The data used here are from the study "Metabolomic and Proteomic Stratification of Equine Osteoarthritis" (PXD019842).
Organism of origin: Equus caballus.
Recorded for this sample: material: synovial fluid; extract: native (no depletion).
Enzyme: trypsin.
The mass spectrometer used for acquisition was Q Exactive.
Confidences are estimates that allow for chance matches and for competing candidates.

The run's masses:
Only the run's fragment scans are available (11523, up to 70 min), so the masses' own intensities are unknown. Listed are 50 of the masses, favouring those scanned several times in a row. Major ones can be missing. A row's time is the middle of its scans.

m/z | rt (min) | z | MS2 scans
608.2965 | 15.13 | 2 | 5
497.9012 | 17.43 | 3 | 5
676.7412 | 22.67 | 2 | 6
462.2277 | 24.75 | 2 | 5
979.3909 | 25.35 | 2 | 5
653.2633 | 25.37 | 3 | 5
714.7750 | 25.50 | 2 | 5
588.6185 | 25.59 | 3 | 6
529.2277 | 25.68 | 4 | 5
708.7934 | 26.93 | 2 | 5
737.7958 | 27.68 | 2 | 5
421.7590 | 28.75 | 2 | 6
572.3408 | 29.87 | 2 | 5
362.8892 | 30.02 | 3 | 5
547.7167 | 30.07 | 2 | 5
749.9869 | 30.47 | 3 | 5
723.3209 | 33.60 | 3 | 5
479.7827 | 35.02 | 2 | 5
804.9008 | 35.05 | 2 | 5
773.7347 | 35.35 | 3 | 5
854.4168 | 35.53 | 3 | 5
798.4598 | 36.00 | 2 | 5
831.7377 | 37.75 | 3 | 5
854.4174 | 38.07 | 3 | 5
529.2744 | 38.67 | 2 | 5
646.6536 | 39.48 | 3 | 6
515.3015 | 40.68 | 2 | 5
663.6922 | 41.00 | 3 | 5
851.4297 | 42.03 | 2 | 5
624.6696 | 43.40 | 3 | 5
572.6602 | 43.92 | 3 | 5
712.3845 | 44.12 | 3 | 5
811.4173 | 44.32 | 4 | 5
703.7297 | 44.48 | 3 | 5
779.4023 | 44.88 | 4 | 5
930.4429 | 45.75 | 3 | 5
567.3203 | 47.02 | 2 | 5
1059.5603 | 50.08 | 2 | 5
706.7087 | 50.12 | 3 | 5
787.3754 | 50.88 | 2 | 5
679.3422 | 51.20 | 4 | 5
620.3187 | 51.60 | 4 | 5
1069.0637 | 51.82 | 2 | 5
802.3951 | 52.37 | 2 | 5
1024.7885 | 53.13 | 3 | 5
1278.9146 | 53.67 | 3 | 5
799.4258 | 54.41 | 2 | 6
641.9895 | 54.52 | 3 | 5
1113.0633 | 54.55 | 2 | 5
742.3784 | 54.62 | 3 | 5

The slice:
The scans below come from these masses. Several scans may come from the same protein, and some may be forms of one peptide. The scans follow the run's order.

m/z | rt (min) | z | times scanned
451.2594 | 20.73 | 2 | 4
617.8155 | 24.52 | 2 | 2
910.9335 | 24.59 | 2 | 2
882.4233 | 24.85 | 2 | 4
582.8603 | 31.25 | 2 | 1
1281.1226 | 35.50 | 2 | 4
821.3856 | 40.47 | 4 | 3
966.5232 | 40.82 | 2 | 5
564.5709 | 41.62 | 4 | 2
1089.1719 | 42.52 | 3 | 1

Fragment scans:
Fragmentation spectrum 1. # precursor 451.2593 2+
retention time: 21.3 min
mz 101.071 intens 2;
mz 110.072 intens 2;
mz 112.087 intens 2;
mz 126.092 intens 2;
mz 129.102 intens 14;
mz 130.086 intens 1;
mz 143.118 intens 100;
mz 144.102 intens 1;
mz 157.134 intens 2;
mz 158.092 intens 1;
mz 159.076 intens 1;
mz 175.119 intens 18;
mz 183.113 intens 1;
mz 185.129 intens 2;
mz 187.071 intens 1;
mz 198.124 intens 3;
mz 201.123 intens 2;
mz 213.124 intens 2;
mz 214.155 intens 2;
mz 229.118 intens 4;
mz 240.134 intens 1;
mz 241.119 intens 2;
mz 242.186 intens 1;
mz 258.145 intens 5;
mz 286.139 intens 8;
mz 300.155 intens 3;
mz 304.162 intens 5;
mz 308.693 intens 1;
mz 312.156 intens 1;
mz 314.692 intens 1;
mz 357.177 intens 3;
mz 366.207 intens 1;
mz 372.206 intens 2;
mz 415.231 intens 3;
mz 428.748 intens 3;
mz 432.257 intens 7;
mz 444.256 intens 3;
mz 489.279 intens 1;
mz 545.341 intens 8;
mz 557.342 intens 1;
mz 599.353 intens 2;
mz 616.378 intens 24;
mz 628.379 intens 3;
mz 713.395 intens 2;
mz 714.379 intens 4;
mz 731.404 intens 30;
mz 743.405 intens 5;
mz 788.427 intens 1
Rank 1: (cam)-LDALKER
Assignment confidence: 75%
Runners-up: none found
Protein: Albumin (ALB, P35747), if the peptide is right
Matched peaks: 143.118 (a(1)), 731.404 (y(6)), 616.378 (y(5)), 175.119 (y(1)), 286.139 (b(2)), 545.341 (y(4)), 432.257 (y(3)), 258.145 (a(2)), 304.162 (y(2)), 714.379 (y(6)-NH3), 357.177 (b(3)), 415.231 (y(3)-NH3), 300.155 (internal-DAL), 157.134 (internal-AL-CO), 112.087 (imm. R-NH3), 185.129 (internal-AL), 713.395 (y(6)-H2O), 599.353 (y(5)-NH3), 158.092 (y(1)-NH3), 366.207 (y(6)(2+)), 242.186 (internal-LK), 308.693 (y(5)(2+)), 187.071 (internal-DA), 159.076 (internal-DA-CO)

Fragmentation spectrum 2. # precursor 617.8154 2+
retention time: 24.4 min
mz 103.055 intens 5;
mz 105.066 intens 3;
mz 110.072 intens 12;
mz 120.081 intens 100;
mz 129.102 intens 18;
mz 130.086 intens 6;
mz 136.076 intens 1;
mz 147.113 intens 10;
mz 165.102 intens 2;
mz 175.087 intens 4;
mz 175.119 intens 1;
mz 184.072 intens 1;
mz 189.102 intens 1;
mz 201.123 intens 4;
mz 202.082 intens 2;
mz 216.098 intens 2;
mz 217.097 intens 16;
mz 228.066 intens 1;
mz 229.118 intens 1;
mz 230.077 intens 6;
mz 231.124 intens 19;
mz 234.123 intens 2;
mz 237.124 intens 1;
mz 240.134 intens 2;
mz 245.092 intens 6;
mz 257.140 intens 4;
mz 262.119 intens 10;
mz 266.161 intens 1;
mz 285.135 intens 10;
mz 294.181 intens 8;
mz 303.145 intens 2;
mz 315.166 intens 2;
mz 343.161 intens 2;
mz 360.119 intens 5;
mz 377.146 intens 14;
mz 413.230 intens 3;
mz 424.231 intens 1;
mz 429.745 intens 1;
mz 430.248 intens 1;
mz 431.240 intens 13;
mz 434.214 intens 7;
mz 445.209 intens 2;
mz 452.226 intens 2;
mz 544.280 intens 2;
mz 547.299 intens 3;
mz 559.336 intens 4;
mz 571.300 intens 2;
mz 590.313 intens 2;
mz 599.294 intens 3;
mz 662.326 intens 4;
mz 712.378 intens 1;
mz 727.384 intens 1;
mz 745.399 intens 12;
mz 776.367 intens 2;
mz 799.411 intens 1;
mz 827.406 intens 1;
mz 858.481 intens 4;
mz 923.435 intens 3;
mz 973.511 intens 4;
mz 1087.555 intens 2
Rank 1: FNDLGEKHFK
Assignment confidence: 99%
Runners-up: none found
Protein: Albumin (ALB, P35747)
Matched peaks: 120.081 (imm. F), 129.102 (y(1)-H2O), 377.146 (b(3)), 431.240 (y(3)), 745.399 (y(6)), 110.072 (imm. H), 262.119 (b(2)), 285.135 (internal-HF), 147.113 (y(1)), 294.181 (y(2)), 230.077 (internal-ND), 245.092 (b(2)-NH3), 130.086 (y(1)-NH3), 360.119 (b(3)-NH3), 257.140 (internal-HF-CO), 201.123 (internal-DL-CO), 973.511 (y(8)), 858.481 (y(7)), 559.336 (y(4)), 413.230 (y(3)-H2O), 923.435 (b(8)-H2O), 1087.555 (y(9)), 202.082 (internal-ND-CO), 452.226 (internal-GEKH), 234.123 (a(2)), 343.161 (internal-NDL), 544.280 (y(9)(2+)), 315.166 (internal-GEK), 266.161 (internal-KH), 229.118 (internal-DL), 429.745 (y(7)(2+)), 727.384 (y(6)-H2O)

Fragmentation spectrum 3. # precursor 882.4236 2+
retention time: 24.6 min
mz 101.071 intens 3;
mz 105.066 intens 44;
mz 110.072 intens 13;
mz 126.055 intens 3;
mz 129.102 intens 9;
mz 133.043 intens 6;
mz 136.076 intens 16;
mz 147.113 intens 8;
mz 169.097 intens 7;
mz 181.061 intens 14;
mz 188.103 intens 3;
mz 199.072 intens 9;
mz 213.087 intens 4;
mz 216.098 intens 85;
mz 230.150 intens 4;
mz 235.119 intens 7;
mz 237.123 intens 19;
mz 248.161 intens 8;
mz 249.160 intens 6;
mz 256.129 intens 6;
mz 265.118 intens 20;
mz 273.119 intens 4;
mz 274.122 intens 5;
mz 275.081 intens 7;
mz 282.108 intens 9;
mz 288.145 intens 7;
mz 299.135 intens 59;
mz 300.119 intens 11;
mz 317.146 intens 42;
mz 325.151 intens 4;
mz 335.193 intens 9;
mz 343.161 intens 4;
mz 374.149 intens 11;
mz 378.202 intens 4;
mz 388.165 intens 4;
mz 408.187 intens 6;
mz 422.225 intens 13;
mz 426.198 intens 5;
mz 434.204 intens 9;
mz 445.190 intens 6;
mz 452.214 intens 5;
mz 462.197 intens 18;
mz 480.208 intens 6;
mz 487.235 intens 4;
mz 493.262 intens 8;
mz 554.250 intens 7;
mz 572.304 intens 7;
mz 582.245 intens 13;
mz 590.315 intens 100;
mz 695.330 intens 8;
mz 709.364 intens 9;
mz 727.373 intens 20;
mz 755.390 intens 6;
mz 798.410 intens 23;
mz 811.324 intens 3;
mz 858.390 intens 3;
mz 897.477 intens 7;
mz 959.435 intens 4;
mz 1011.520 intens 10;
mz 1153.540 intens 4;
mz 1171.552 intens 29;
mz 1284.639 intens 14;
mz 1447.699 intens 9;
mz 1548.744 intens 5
Rank 1: SQTYIC(cam)NVAHPASSTK
Assignment confidence: 99%
Runners-up: none found
Protein: Immunoglobulin heavy constant mu (IGHM, A0A5F5PLA4)
Matched peaks: 590.315 (y(6)), 216.098 (b(2)), 299.135 (b(3)-H2O), 317.146 (b(3)), 1171.552 (y(11)), 798.410 (y(8)), 265.118 (internal-TY), 727.373 (y(7)), 237.123 (internal-TY-CO), 462.197 (b(4)-H2O), 136.076 (imm. Y), 1284.639 (y(12)), 422.225 (y(4)), 110.072 (imm. H), 300.119 (b(3)-NH3), 374.149 (internal-C(cam)NV), 1011.520 (y(10)), 199.072 (b(2)-NH3), 709.364 (y(7)-H2O), 1447.699 (y(13)), 335.193 (y(3)), 129.102 (y(1)-H2O), 493.262 (y(5)), 147.113 (y(1)), 248.161 (y(2)), 572.304 (y(6)-H2O), 169.097 (internal-PA), 897.477 (y(9)), 235.119 (internal-HP), 275.081 (internal-C(cam)N), 256.129 (internal-PAS), 480.208 (b(4)), 133.043 (imm. C(cam)), 274.122 (internal-IC(cam)), 1548.744 (y(14)), 452.214 (a(4)), 487.235 (internal-IC(cam)NV), 343.161 (internal-PASS), 388.165 (internal-IC(cam)N), 1153.540 (y(11)-H2O), 378.202 (internal-TYI), 230.150 (y(2)-H2O), 188.103 (a(2)), 101.071 (imm. Q)

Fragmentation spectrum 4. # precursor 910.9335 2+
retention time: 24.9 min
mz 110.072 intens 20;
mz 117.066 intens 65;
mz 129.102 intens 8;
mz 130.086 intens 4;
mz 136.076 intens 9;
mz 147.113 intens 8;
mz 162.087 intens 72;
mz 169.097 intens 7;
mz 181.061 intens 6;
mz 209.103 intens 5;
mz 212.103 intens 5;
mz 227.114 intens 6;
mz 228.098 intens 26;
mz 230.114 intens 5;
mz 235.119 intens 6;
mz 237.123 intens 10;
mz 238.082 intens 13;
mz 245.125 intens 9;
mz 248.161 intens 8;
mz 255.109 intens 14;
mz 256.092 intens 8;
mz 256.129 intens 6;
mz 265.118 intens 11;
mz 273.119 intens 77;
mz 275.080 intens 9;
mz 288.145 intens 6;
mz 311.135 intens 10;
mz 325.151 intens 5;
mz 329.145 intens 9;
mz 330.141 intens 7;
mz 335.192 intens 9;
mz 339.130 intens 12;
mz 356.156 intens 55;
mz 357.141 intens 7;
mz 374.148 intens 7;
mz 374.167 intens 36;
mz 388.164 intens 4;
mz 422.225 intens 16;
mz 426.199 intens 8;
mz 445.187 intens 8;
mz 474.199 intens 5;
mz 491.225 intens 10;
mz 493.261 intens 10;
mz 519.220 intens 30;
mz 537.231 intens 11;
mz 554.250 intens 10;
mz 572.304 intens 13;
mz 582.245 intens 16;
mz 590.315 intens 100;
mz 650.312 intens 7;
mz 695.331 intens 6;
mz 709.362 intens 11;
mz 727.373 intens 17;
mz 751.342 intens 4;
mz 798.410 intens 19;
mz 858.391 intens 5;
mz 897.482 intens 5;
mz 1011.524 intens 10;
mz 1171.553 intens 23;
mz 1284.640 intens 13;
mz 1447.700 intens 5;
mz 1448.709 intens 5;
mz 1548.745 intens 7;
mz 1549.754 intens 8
Relative to scan 3, the neutral mass is about 57.02 Da heavier. The peaks in common include scan 3's y(7), y(8), y(9), y(10), y(11), y(12), y(13) and y(14). Moved by the same mass: that scan's b(2) to 273.119, b(3) to 374.167, b(4) to 537.231.
Rank 1: (cam)-SQTYIC(cam)NVAHPASSTK
Assignment confidence: 75%
Runners-up: none found
Protein: Immunoglobulin heavy constant mu (IGHM, A0A5F5PLA4), if the peptide is right
Matched peaks: 590.315 (y(6)), 273.119 (b(2)), 117.066 (a(1)), 356.156 (b(3)-H2O), 374.167 (b(3)), 519.220 (b(4)-H2O), 1171.553 (y(11)), 110.072 (imm. H), 798.410 (y(8)), 727.373 (y(7)), 422.225 (y(4)), 255.109 (b(2)-H2O), 1284.640 (y(12)), 572.304 (y(6)-H2O), 709.362 (y(7)-H2O), 265.118 (internal-TY), 537.231 (b(4)), 493.261 (y(5)), 1011.524 (y(10)), 237.123 (internal-TY-CO), 275.080 (internal-C(cam)N), 335.192 (y(3)), 245.125 (a(2)), 136.076 (imm. Y), 256.092 (b(2)-NH3), 147.113 (y(1)), 445.187 (internal-C(cam)NVA), 248.161 (y(2)), 129.102 (y(1)-H2O), 1549.754 (y(14) isotope), 374.148 (internal-C(cam)NV), 1548.745 (y(14)), 357.141 (b(3)-NH3), 169.097 (internal-PA), 650.312 (b(5)), 256.129 (internal-PAS), 235.119 (internal-HP), 1448.709 (y(13) isotope), 1447.700 (y(13)), 897.482 (y(9)), 230.114 (internal-QT), 212.103 (internal-QT-H2O), 209.103 (internal-AH), 388.164 (internal-IC(cam)N), 130.086 (y(1)-NH3)

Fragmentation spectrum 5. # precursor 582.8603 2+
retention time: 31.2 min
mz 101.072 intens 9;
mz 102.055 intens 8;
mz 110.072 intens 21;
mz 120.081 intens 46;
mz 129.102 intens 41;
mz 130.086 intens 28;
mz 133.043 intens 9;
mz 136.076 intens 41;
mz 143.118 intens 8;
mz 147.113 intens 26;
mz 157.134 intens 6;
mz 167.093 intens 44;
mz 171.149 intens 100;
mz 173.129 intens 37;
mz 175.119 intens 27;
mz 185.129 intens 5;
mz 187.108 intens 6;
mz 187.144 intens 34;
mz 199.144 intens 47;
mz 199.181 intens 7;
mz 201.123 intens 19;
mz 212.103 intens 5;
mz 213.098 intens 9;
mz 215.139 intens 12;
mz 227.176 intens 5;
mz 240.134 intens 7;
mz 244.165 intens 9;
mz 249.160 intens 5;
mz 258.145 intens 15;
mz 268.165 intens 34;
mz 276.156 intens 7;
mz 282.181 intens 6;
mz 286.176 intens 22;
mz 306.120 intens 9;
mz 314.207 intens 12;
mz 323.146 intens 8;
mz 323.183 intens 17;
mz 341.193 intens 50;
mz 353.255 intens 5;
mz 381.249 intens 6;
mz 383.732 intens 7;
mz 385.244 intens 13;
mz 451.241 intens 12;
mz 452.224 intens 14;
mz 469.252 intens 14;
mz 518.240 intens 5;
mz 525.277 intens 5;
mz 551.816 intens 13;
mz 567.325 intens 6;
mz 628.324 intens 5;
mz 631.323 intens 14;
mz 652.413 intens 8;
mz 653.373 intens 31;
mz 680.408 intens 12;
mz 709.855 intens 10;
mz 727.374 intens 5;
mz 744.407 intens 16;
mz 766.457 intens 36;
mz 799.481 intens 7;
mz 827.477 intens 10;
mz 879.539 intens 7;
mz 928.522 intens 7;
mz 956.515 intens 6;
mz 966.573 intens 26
Rank 1: VVSILAIQH(cam)K
Assignment confidence: 90%
Runners-up: none found
Protein: Immunoglobulin heavy constant mu (IGHM, A0A5F5PLA4)
Matched peaks: 171.149 (a(2)), 341.193 (y(2)), 199.144 (b(2)), 129.102 (y(1)-H2O), 173.129 (internal-SI-CO), 766.457 (y(6)), 268.165 (b(3)-H2O), 653.373 (y(5)), 130.086 (y(1)-NH3), 966.573 (y(8)), 147.113 (y(1)), 286.176 (b(3)), 110.072 (imm. H), 201.123 (internal-SI), 323.183 (y(2)-H2O), 452.224 (y(3)-NH3), 469.252 (y(3)), 385.244 (internal-SILA), 314.207 (internal-SIL), 451.241 (y(3)-H2O), 101.072 (imm. Q), 323.146 (internal-QH(cam)), 199.181 (internal-IL-CO), 383.732 (y(6)(2+)), 879.539 (y(7)), 381.249 (b(4)-H2O), 157.134 (internal-LA-CO), 187.108 (internal-VS), 185.129 (internal-LA), 227.176 (internal-IL)

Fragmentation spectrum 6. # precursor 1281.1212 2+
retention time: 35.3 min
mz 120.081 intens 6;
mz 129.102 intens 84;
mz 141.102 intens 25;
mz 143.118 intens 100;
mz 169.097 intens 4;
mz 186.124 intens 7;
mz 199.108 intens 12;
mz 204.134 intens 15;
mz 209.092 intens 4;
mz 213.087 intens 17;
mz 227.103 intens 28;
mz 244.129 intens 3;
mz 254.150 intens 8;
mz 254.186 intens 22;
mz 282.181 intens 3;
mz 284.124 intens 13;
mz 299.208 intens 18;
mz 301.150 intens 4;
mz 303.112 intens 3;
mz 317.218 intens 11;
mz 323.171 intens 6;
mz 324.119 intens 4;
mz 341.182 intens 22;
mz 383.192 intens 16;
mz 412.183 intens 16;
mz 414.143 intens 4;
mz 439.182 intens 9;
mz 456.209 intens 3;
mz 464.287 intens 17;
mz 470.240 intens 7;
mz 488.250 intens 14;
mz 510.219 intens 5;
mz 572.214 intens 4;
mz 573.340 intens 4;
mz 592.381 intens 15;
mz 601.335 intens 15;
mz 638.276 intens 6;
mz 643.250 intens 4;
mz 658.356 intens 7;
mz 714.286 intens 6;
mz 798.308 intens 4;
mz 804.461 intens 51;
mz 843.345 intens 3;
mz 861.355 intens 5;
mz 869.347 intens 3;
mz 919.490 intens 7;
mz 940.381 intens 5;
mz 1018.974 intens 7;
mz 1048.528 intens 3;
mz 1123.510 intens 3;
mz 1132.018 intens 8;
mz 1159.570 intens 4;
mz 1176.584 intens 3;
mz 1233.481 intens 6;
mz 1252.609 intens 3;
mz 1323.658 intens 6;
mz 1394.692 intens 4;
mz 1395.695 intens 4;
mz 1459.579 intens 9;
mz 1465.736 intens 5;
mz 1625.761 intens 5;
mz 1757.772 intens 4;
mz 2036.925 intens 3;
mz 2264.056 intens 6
Rank 1: (cam)-LKPEPDAQC(cam)AAFQEDPDKFLGK
Assignment confidence: 40%
Runners-up: LK(cam)PEPDAQC(cam)AAFQEDPDKFLGK - 30%
The doubt is over which residue is modified.
Protein: Albumin (ALB, P35747), if the peptide is right
Matched peaks for the leading candidate: 143.118 (a(1)), 129.102 (y(1)-H2O), 804.461 (y(7)), 227.103 (internal-PE), 341.182 (internal-PDK), 299.208 (b(2)), 464.287 (y(4)), 213.087 (internal-PD), 412.183 (internal-PDAQ), 204.134 (y(2)), 592.381 (y(5)), 601.335 (internal-PDKFL), 488.250 (internal-PDKF), 284.124 (internal-PDA), 199.108 (internal-PE-CO), 317.218 (y(3)), 439.182 (internal-PEPD), 1132.018 (y(20)(2+)), 1018.974 (y(18)(2+)), 919.490 (y(8)), 658.356 (internal-PDKFLG), 186.124 (y(2)-H2O), 120.081 (imm. F), 1323.658 (y(11)), 638.276 (internal-PEPDAQ), 510.219 (internal-PEPDA), 1625.761 (y(14)), 1465.736 (y(13)), 572.214 (internal-PDAQC(cam)), 1395.695 (y(12) isotope), 1159.570 (y(10)-NH3), 1394.692 (y(12)), 643.250 (internal-PDAQC(cam)A), 1757.772 (b(15)), 209.092 (internal-PE-H2O), 1123.510 (y(20)-NH3(2+)), 2036.925 (y(18)), 456.209 (internal-DPDK), 244.129 (internal-DK), 282.181 (b(2)-NH3), 1176.584 (y(10)), 303.112 (internal-C(cam)AA), 1048.528 (y(9))

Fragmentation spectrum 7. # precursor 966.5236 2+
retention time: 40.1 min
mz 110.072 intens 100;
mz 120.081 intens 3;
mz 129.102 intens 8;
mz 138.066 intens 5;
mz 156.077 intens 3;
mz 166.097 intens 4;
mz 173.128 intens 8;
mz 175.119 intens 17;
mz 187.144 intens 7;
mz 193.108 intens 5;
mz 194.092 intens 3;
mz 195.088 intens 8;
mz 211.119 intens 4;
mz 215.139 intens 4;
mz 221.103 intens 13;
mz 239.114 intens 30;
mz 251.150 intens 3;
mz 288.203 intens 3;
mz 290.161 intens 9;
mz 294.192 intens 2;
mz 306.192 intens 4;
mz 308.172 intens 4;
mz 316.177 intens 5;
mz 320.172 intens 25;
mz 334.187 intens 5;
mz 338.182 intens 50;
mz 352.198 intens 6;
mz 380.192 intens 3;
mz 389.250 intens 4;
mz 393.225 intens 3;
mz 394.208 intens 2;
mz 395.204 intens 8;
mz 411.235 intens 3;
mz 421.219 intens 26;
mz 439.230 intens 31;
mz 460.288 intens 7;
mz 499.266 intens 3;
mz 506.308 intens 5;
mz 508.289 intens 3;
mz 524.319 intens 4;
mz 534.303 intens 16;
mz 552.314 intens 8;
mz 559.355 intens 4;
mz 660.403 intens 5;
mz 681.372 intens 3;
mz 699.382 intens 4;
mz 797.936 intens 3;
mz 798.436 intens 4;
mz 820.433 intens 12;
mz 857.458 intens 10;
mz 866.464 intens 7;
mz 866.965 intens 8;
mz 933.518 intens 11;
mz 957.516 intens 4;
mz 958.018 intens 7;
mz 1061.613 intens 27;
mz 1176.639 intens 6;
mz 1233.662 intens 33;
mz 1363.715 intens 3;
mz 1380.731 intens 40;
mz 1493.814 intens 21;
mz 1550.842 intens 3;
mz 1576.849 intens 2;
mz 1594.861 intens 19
Rank 1: SLHTLFGDKLC(cam)TVATLR
Assignment confidence: 99%
Runners-up: none found
Protein: Albumin (ALB, P35747)
Matched peaks: 110.072 (imm. H), 338.182 (b(3)), 1380.731 (y(12)), 1233.662 (y(11)), 439.230 (b(4)), 239.114 (internal-HT), 1061.613 (y(9)), 421.219 (b(4)-H2O), 320.172 (b(3)-H2O), 1493.814 (y(13)), 1594.861 (y(14)), 175.119 (y(1)), 534.303 (b(5)-H2O), 221.103 (internal-HT-H2O), 820.433 (y(7)), 933.518 (y(8)), 857.458 (y(15)-H2O(2+)), 173.128 (a(2)), 866.965 (y(15)(2+) isotope), 552.314 (b(5)), 958.018 (parent-NH3(2+)), 187.144 (internal-TL-CO), 460.288 (y(4)), 866.464 (y(15)(2+)), 1176.639 (y(10)), 352.198 (internal-LHT), 660.403 (y(6)), 334.187 (internal-LHT-H2O), 957.516 (parent-H2O(2+)), 524.319 (a(5)), 215.139 (internal-TL), 699.382 (b(6)), 211.119 (internal-HT-CO), 559.355 (y(5)), 389.250 (y(3)), 798.436 (y(14)(2+) isotope), 251.150 (internal-LH), 1363.715 (y(12)-NH3), 120.081 (imm. F), 411.235 (a(4)), 681.372 (b(6)-H2O), 797.936 (y(14)(2+)), 499.266 (internal-HTLF), 288.203 (y(2)), 1576.849 (y(14)-H2O)

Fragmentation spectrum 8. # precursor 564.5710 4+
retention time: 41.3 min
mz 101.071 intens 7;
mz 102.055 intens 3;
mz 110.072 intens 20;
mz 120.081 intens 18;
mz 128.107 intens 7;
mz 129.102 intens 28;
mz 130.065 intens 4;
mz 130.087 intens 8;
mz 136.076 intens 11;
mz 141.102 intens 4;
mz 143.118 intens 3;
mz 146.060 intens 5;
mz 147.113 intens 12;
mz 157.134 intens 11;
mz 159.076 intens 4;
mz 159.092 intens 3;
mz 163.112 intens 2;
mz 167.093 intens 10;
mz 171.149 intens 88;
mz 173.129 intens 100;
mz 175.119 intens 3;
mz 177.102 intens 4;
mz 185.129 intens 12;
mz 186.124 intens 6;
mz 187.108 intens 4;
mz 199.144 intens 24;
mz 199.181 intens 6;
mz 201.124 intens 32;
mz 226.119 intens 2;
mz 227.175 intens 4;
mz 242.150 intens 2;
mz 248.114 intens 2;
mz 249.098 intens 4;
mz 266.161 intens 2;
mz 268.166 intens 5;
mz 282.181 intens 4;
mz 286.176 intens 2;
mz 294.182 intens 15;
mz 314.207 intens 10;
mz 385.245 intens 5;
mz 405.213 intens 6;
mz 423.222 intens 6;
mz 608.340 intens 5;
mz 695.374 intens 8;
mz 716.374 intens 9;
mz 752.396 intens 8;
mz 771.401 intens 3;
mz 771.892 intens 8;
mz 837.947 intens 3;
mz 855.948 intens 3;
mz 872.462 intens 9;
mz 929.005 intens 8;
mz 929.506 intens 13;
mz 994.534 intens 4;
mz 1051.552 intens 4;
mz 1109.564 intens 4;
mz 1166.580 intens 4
Rank 1: VVSILAIQH(cam)KDWLSGKEFK
Assignment confidence: 40%
Runners-up: VVSILAIQHK(cam)DWLSGKEFK - 20%; VVSILAIQHKD(cam)WLSGKEFK - 10%
The doubt is over which residue is modified.
Protein: Immunoglobulin heavy constant mu (IGHM, A0A5F5PLA4), if the peptide is right
Matched peaks for the leading candidate: 173.129 (internal-SI-CO), 171.149 (a(2)), 201.124 (internal-SI), 129.102 (y(1)-H2O), 199.144 (b(2)), 110.072 (imm. H), 120.081 (imm. F), 294.182 (y(2)), 929.506 (y(15)(2+) isotope), 185.129 (internal-LA), 147.113 (y(1)), 157.134 (internal-LA-CO), 314.207 (internal-SIL), 716.374 (y(11)(2+)), 872.462 (y(14)(2+)), 929.005 (y(15)(2+)), 695.374 (y(6)), 130.087 (y(1)-NH3), 771.892 (y(12)-NH3(2+)), 101.071 (imm. Q), 186.124 (internal-GK), 199.181 (internal-IL-CO), 423.222 (y(3)), 405.213 (y(3)-H2O), 385.245 (internal-SILA), 608.340 (y(5)), 268.166 (b(3)-H2O), 227.175 (internal-IL), 187.108 (internal-VS), 994.534 (y(8)), 1109.564 (y(9)), 159.092 (imm. W), 102.055 (imm. E), 771.401 (y(12)-H2O(2+)), 242.150 (internal-IQ), 286.176 (b(3))

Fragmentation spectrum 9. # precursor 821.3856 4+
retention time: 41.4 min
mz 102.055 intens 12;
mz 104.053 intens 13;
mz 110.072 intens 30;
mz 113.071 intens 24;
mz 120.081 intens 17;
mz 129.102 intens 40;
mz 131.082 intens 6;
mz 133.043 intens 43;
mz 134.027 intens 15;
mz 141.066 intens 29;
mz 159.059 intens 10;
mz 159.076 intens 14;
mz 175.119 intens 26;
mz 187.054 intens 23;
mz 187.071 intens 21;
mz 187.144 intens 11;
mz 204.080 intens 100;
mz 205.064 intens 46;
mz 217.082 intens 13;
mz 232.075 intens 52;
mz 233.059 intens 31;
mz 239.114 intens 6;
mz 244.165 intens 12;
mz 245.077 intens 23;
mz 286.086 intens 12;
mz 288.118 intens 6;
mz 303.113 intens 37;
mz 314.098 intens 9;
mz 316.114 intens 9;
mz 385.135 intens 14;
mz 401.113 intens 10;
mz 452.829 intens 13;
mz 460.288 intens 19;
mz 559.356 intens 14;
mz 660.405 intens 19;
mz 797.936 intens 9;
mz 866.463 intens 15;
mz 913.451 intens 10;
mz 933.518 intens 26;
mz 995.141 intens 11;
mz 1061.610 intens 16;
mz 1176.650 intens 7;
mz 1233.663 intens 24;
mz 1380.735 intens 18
Against scan 7, the neutral mass is about 1350.48 Da heavier. Recurring here: that scan's y(6), y(8), y(9), y(10), y(11), y(12), y(14)(2+) and y(15)(2+).
Rank 1: C(cam)AADESAENC(cam)DKSLHTLFGDKLC(cam)TVATLR
Assignment confidence: 90%
Runners-up: none found
Protein: Albumin (ALB, P35747)
Matched peaks: 204.080 (a(2)), 232.075 (b(2)), 133.043 (a(1)), 303.113 (b(3)), 110.072 (imm. H), 141.066 (internal-SA-H2O), 175.119 (y(1)), 933.518 (y(8)), 1233.663 (y(11)), 245.077 (internal-DE), 187.071 (internal-AD), 660.405 (y(6)), 460.288 (y(4)), 1380.735 (y(12)), 120.081 (imm. F), 1061.610 (y(9)), 866.463 (y(15)(2+)), 159.076 (internal-SA), 559.356 (y(5)), 217.082 (internal-ES), 102.055 (imm. E), 797.936 (y(14)(2+)), 316.114 (internal-ADE), 1176.650 (y(10)), 131.082 (internal-SA-CO), 288.118 (internal-ESA), 239.114 (internal-HT)

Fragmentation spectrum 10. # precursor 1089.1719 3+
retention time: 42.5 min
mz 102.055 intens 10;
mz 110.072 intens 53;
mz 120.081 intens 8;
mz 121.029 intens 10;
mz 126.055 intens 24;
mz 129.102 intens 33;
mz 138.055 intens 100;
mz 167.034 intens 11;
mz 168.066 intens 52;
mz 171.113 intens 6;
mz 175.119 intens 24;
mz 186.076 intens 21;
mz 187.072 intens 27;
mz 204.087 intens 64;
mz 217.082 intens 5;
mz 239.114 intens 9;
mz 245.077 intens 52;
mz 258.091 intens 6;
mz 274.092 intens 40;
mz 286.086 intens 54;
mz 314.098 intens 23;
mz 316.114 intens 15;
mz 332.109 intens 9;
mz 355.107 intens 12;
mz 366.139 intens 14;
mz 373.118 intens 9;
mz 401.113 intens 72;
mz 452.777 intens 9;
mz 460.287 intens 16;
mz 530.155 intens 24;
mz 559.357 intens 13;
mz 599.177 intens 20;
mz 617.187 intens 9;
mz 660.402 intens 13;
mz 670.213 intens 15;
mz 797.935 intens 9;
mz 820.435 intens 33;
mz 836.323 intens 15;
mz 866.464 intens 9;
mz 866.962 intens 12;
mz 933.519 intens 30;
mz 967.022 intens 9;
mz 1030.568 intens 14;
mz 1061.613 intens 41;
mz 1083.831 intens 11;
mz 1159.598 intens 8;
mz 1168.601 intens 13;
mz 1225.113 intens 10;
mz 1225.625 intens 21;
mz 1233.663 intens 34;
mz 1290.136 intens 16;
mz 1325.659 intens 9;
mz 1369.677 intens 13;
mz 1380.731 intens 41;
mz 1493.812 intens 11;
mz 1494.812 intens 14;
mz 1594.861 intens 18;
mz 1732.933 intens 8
Against scan 9, this peptide measures about 17.02 Da lighter. Recurring here: that scan's y(5), y(6), y(8), y(9), y(11), y(12), y(14)(2+) and y(15)(2+). Shifted by that mass: that scan's b(3) to 286.086.
Rank 1: C(pyrocam)AADESAENC(cam)DKSLHTLFGDKLC(cam)TVATLR
Assignment confidence: 70%
Runners-up: none found
Protein: Albumin (ALB, P35747), if the peptide is right
Matched peaks: 401.113 (b(4)), 286.086 (b(3)), 110.072 (imm. H), 245.077 (internal-DE), 1380.731 (y(12)), 1061.613 (y(9)), 1233.663 (y(11)), 820.435 (y(7)), 933.519 (y(8)), 187.072 (internal-AD), 530.155 (b(5)), 175.119 (y(1)), 314.098 (internal-DES-H2O), 1225.625 (y(21)(2+) isotope), 599.177 (b(6)-H2O), 1594.861 (y(14)), 460.287 (y(4)), 670.213 (b(7)-H2O), 316.114 (internal-ADE), 836.323 (b(15)(2+)), 1030.568 (y(18)(2+)), 1494.812 (y(13) isotope), 660.402 (y(6)), 559.357 (y(5)), 866.962 (y(15)(2+) isotope), 1493.812 (y(13)), 102.055 (imm. E), 1225.113 (y(21)(2+)), 797.935 (y(14)(2+)), 617.187 (b(6)), 373.118 (a(4)), 332.109 (internal-DES), 239.114 (internal-HT), 866.464 (y(15)(2+)), 120.081 (imm. F), 171.113 (internal-VA), 258.091 (a(3)), 217.082 (internal-ES)

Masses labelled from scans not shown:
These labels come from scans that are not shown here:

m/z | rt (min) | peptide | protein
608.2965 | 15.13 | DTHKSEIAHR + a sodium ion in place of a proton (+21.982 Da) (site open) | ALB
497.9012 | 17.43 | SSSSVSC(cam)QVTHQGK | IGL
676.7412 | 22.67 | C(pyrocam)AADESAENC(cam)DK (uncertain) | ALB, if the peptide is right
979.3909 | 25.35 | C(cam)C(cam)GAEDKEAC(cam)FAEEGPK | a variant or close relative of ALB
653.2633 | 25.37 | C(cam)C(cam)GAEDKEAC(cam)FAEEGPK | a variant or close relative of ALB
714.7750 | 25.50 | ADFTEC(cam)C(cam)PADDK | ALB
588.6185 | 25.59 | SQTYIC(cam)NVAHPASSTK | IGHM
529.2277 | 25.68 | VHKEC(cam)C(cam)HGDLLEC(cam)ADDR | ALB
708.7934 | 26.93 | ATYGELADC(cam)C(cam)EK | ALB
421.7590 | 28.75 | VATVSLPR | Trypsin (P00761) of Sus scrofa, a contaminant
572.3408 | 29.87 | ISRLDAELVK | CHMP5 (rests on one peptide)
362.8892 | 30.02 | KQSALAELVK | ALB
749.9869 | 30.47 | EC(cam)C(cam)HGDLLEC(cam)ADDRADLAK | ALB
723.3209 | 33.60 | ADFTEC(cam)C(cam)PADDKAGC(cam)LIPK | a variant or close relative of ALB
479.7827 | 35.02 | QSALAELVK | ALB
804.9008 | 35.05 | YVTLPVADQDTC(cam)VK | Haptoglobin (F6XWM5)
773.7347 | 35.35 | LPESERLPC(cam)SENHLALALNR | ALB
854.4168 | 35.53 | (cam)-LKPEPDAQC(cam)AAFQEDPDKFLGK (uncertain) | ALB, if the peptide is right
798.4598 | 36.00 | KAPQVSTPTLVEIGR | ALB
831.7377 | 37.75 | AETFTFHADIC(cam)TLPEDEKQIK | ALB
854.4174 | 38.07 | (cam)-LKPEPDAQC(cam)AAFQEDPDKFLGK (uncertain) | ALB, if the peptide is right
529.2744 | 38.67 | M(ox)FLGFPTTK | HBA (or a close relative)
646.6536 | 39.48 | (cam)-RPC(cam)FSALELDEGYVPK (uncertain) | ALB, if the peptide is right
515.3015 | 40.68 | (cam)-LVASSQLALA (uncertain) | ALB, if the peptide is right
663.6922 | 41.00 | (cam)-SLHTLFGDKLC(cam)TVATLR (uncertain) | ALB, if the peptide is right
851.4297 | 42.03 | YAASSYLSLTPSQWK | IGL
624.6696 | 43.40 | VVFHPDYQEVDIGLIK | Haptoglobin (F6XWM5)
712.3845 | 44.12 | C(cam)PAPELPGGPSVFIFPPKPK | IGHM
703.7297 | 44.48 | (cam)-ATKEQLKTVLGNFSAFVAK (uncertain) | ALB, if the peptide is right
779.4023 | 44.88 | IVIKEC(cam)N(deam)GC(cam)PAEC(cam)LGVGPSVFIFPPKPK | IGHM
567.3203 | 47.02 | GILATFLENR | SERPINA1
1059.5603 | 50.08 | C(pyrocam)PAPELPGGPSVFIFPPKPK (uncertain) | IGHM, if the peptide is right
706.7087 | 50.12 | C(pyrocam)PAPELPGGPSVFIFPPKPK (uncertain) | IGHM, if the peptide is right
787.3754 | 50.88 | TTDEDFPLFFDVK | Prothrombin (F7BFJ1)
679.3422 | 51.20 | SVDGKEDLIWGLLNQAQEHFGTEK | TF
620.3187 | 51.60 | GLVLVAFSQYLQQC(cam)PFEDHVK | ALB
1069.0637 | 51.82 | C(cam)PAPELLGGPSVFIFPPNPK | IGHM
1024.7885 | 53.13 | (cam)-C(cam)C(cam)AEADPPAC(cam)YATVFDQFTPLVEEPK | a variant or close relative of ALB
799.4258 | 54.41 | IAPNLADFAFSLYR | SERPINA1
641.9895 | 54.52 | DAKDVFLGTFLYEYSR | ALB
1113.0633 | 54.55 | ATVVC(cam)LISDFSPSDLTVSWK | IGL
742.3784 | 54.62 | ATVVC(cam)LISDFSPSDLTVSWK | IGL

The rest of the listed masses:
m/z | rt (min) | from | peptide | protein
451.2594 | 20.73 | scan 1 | (cam)-LDALKER (uncertain) | ALB, if the peptide is right
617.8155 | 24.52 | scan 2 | FNDLGEKHFK | ALB
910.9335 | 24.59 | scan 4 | (cam)-SQTYIC(cam)NVAHPASSTK (uncertain) | IGHM, if the peptide is right
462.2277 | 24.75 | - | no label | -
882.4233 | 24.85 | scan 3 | SQTYIC(cam)NVAHPASSTK | IGHM
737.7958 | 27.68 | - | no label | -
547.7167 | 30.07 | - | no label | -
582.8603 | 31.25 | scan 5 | VVSILAIQH(cam)K | IGHM
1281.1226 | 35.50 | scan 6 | (cam)-LKPEPDAQC(cam)AAFQEDPDKFLGK (only a guess) | ALB, if the peptide is right
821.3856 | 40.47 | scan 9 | C(cam)AADESAENC(cam)DKSLHTLFGDKLC(cam)TVATLR | ALB
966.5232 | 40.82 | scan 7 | SLHTLFGDKLC(cam)TVATLR | ALB
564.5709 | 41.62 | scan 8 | VVSILAIQH(cam)KDWLSGKEFK (only a guess) | IGHM, if the peptide is right
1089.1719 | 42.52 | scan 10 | C(pyrocam)AADESAENC(cam)DKSLHTLFGDKLC(cam)TVATLR (uncertain) | ALB, if the peptide is right
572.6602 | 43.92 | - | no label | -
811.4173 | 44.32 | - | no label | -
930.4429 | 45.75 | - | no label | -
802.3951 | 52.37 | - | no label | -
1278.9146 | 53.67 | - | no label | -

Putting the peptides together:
- Scans 2, 7 and 9: 3 peptides of Albumin (ALB, P35747). These scans cover residues 35-44 and 77-105 of its 607 residues. Scans 1, 6 and 10 may belong here too.
- Scans 3 and 5: 2 peptides of Immunoglobulin heavy constant mu (IGHM, A0A5F5PLA4). These scans cover residues 208-223 and 309-318 of its 525 residues. Scans 4 and 8 may belong here too.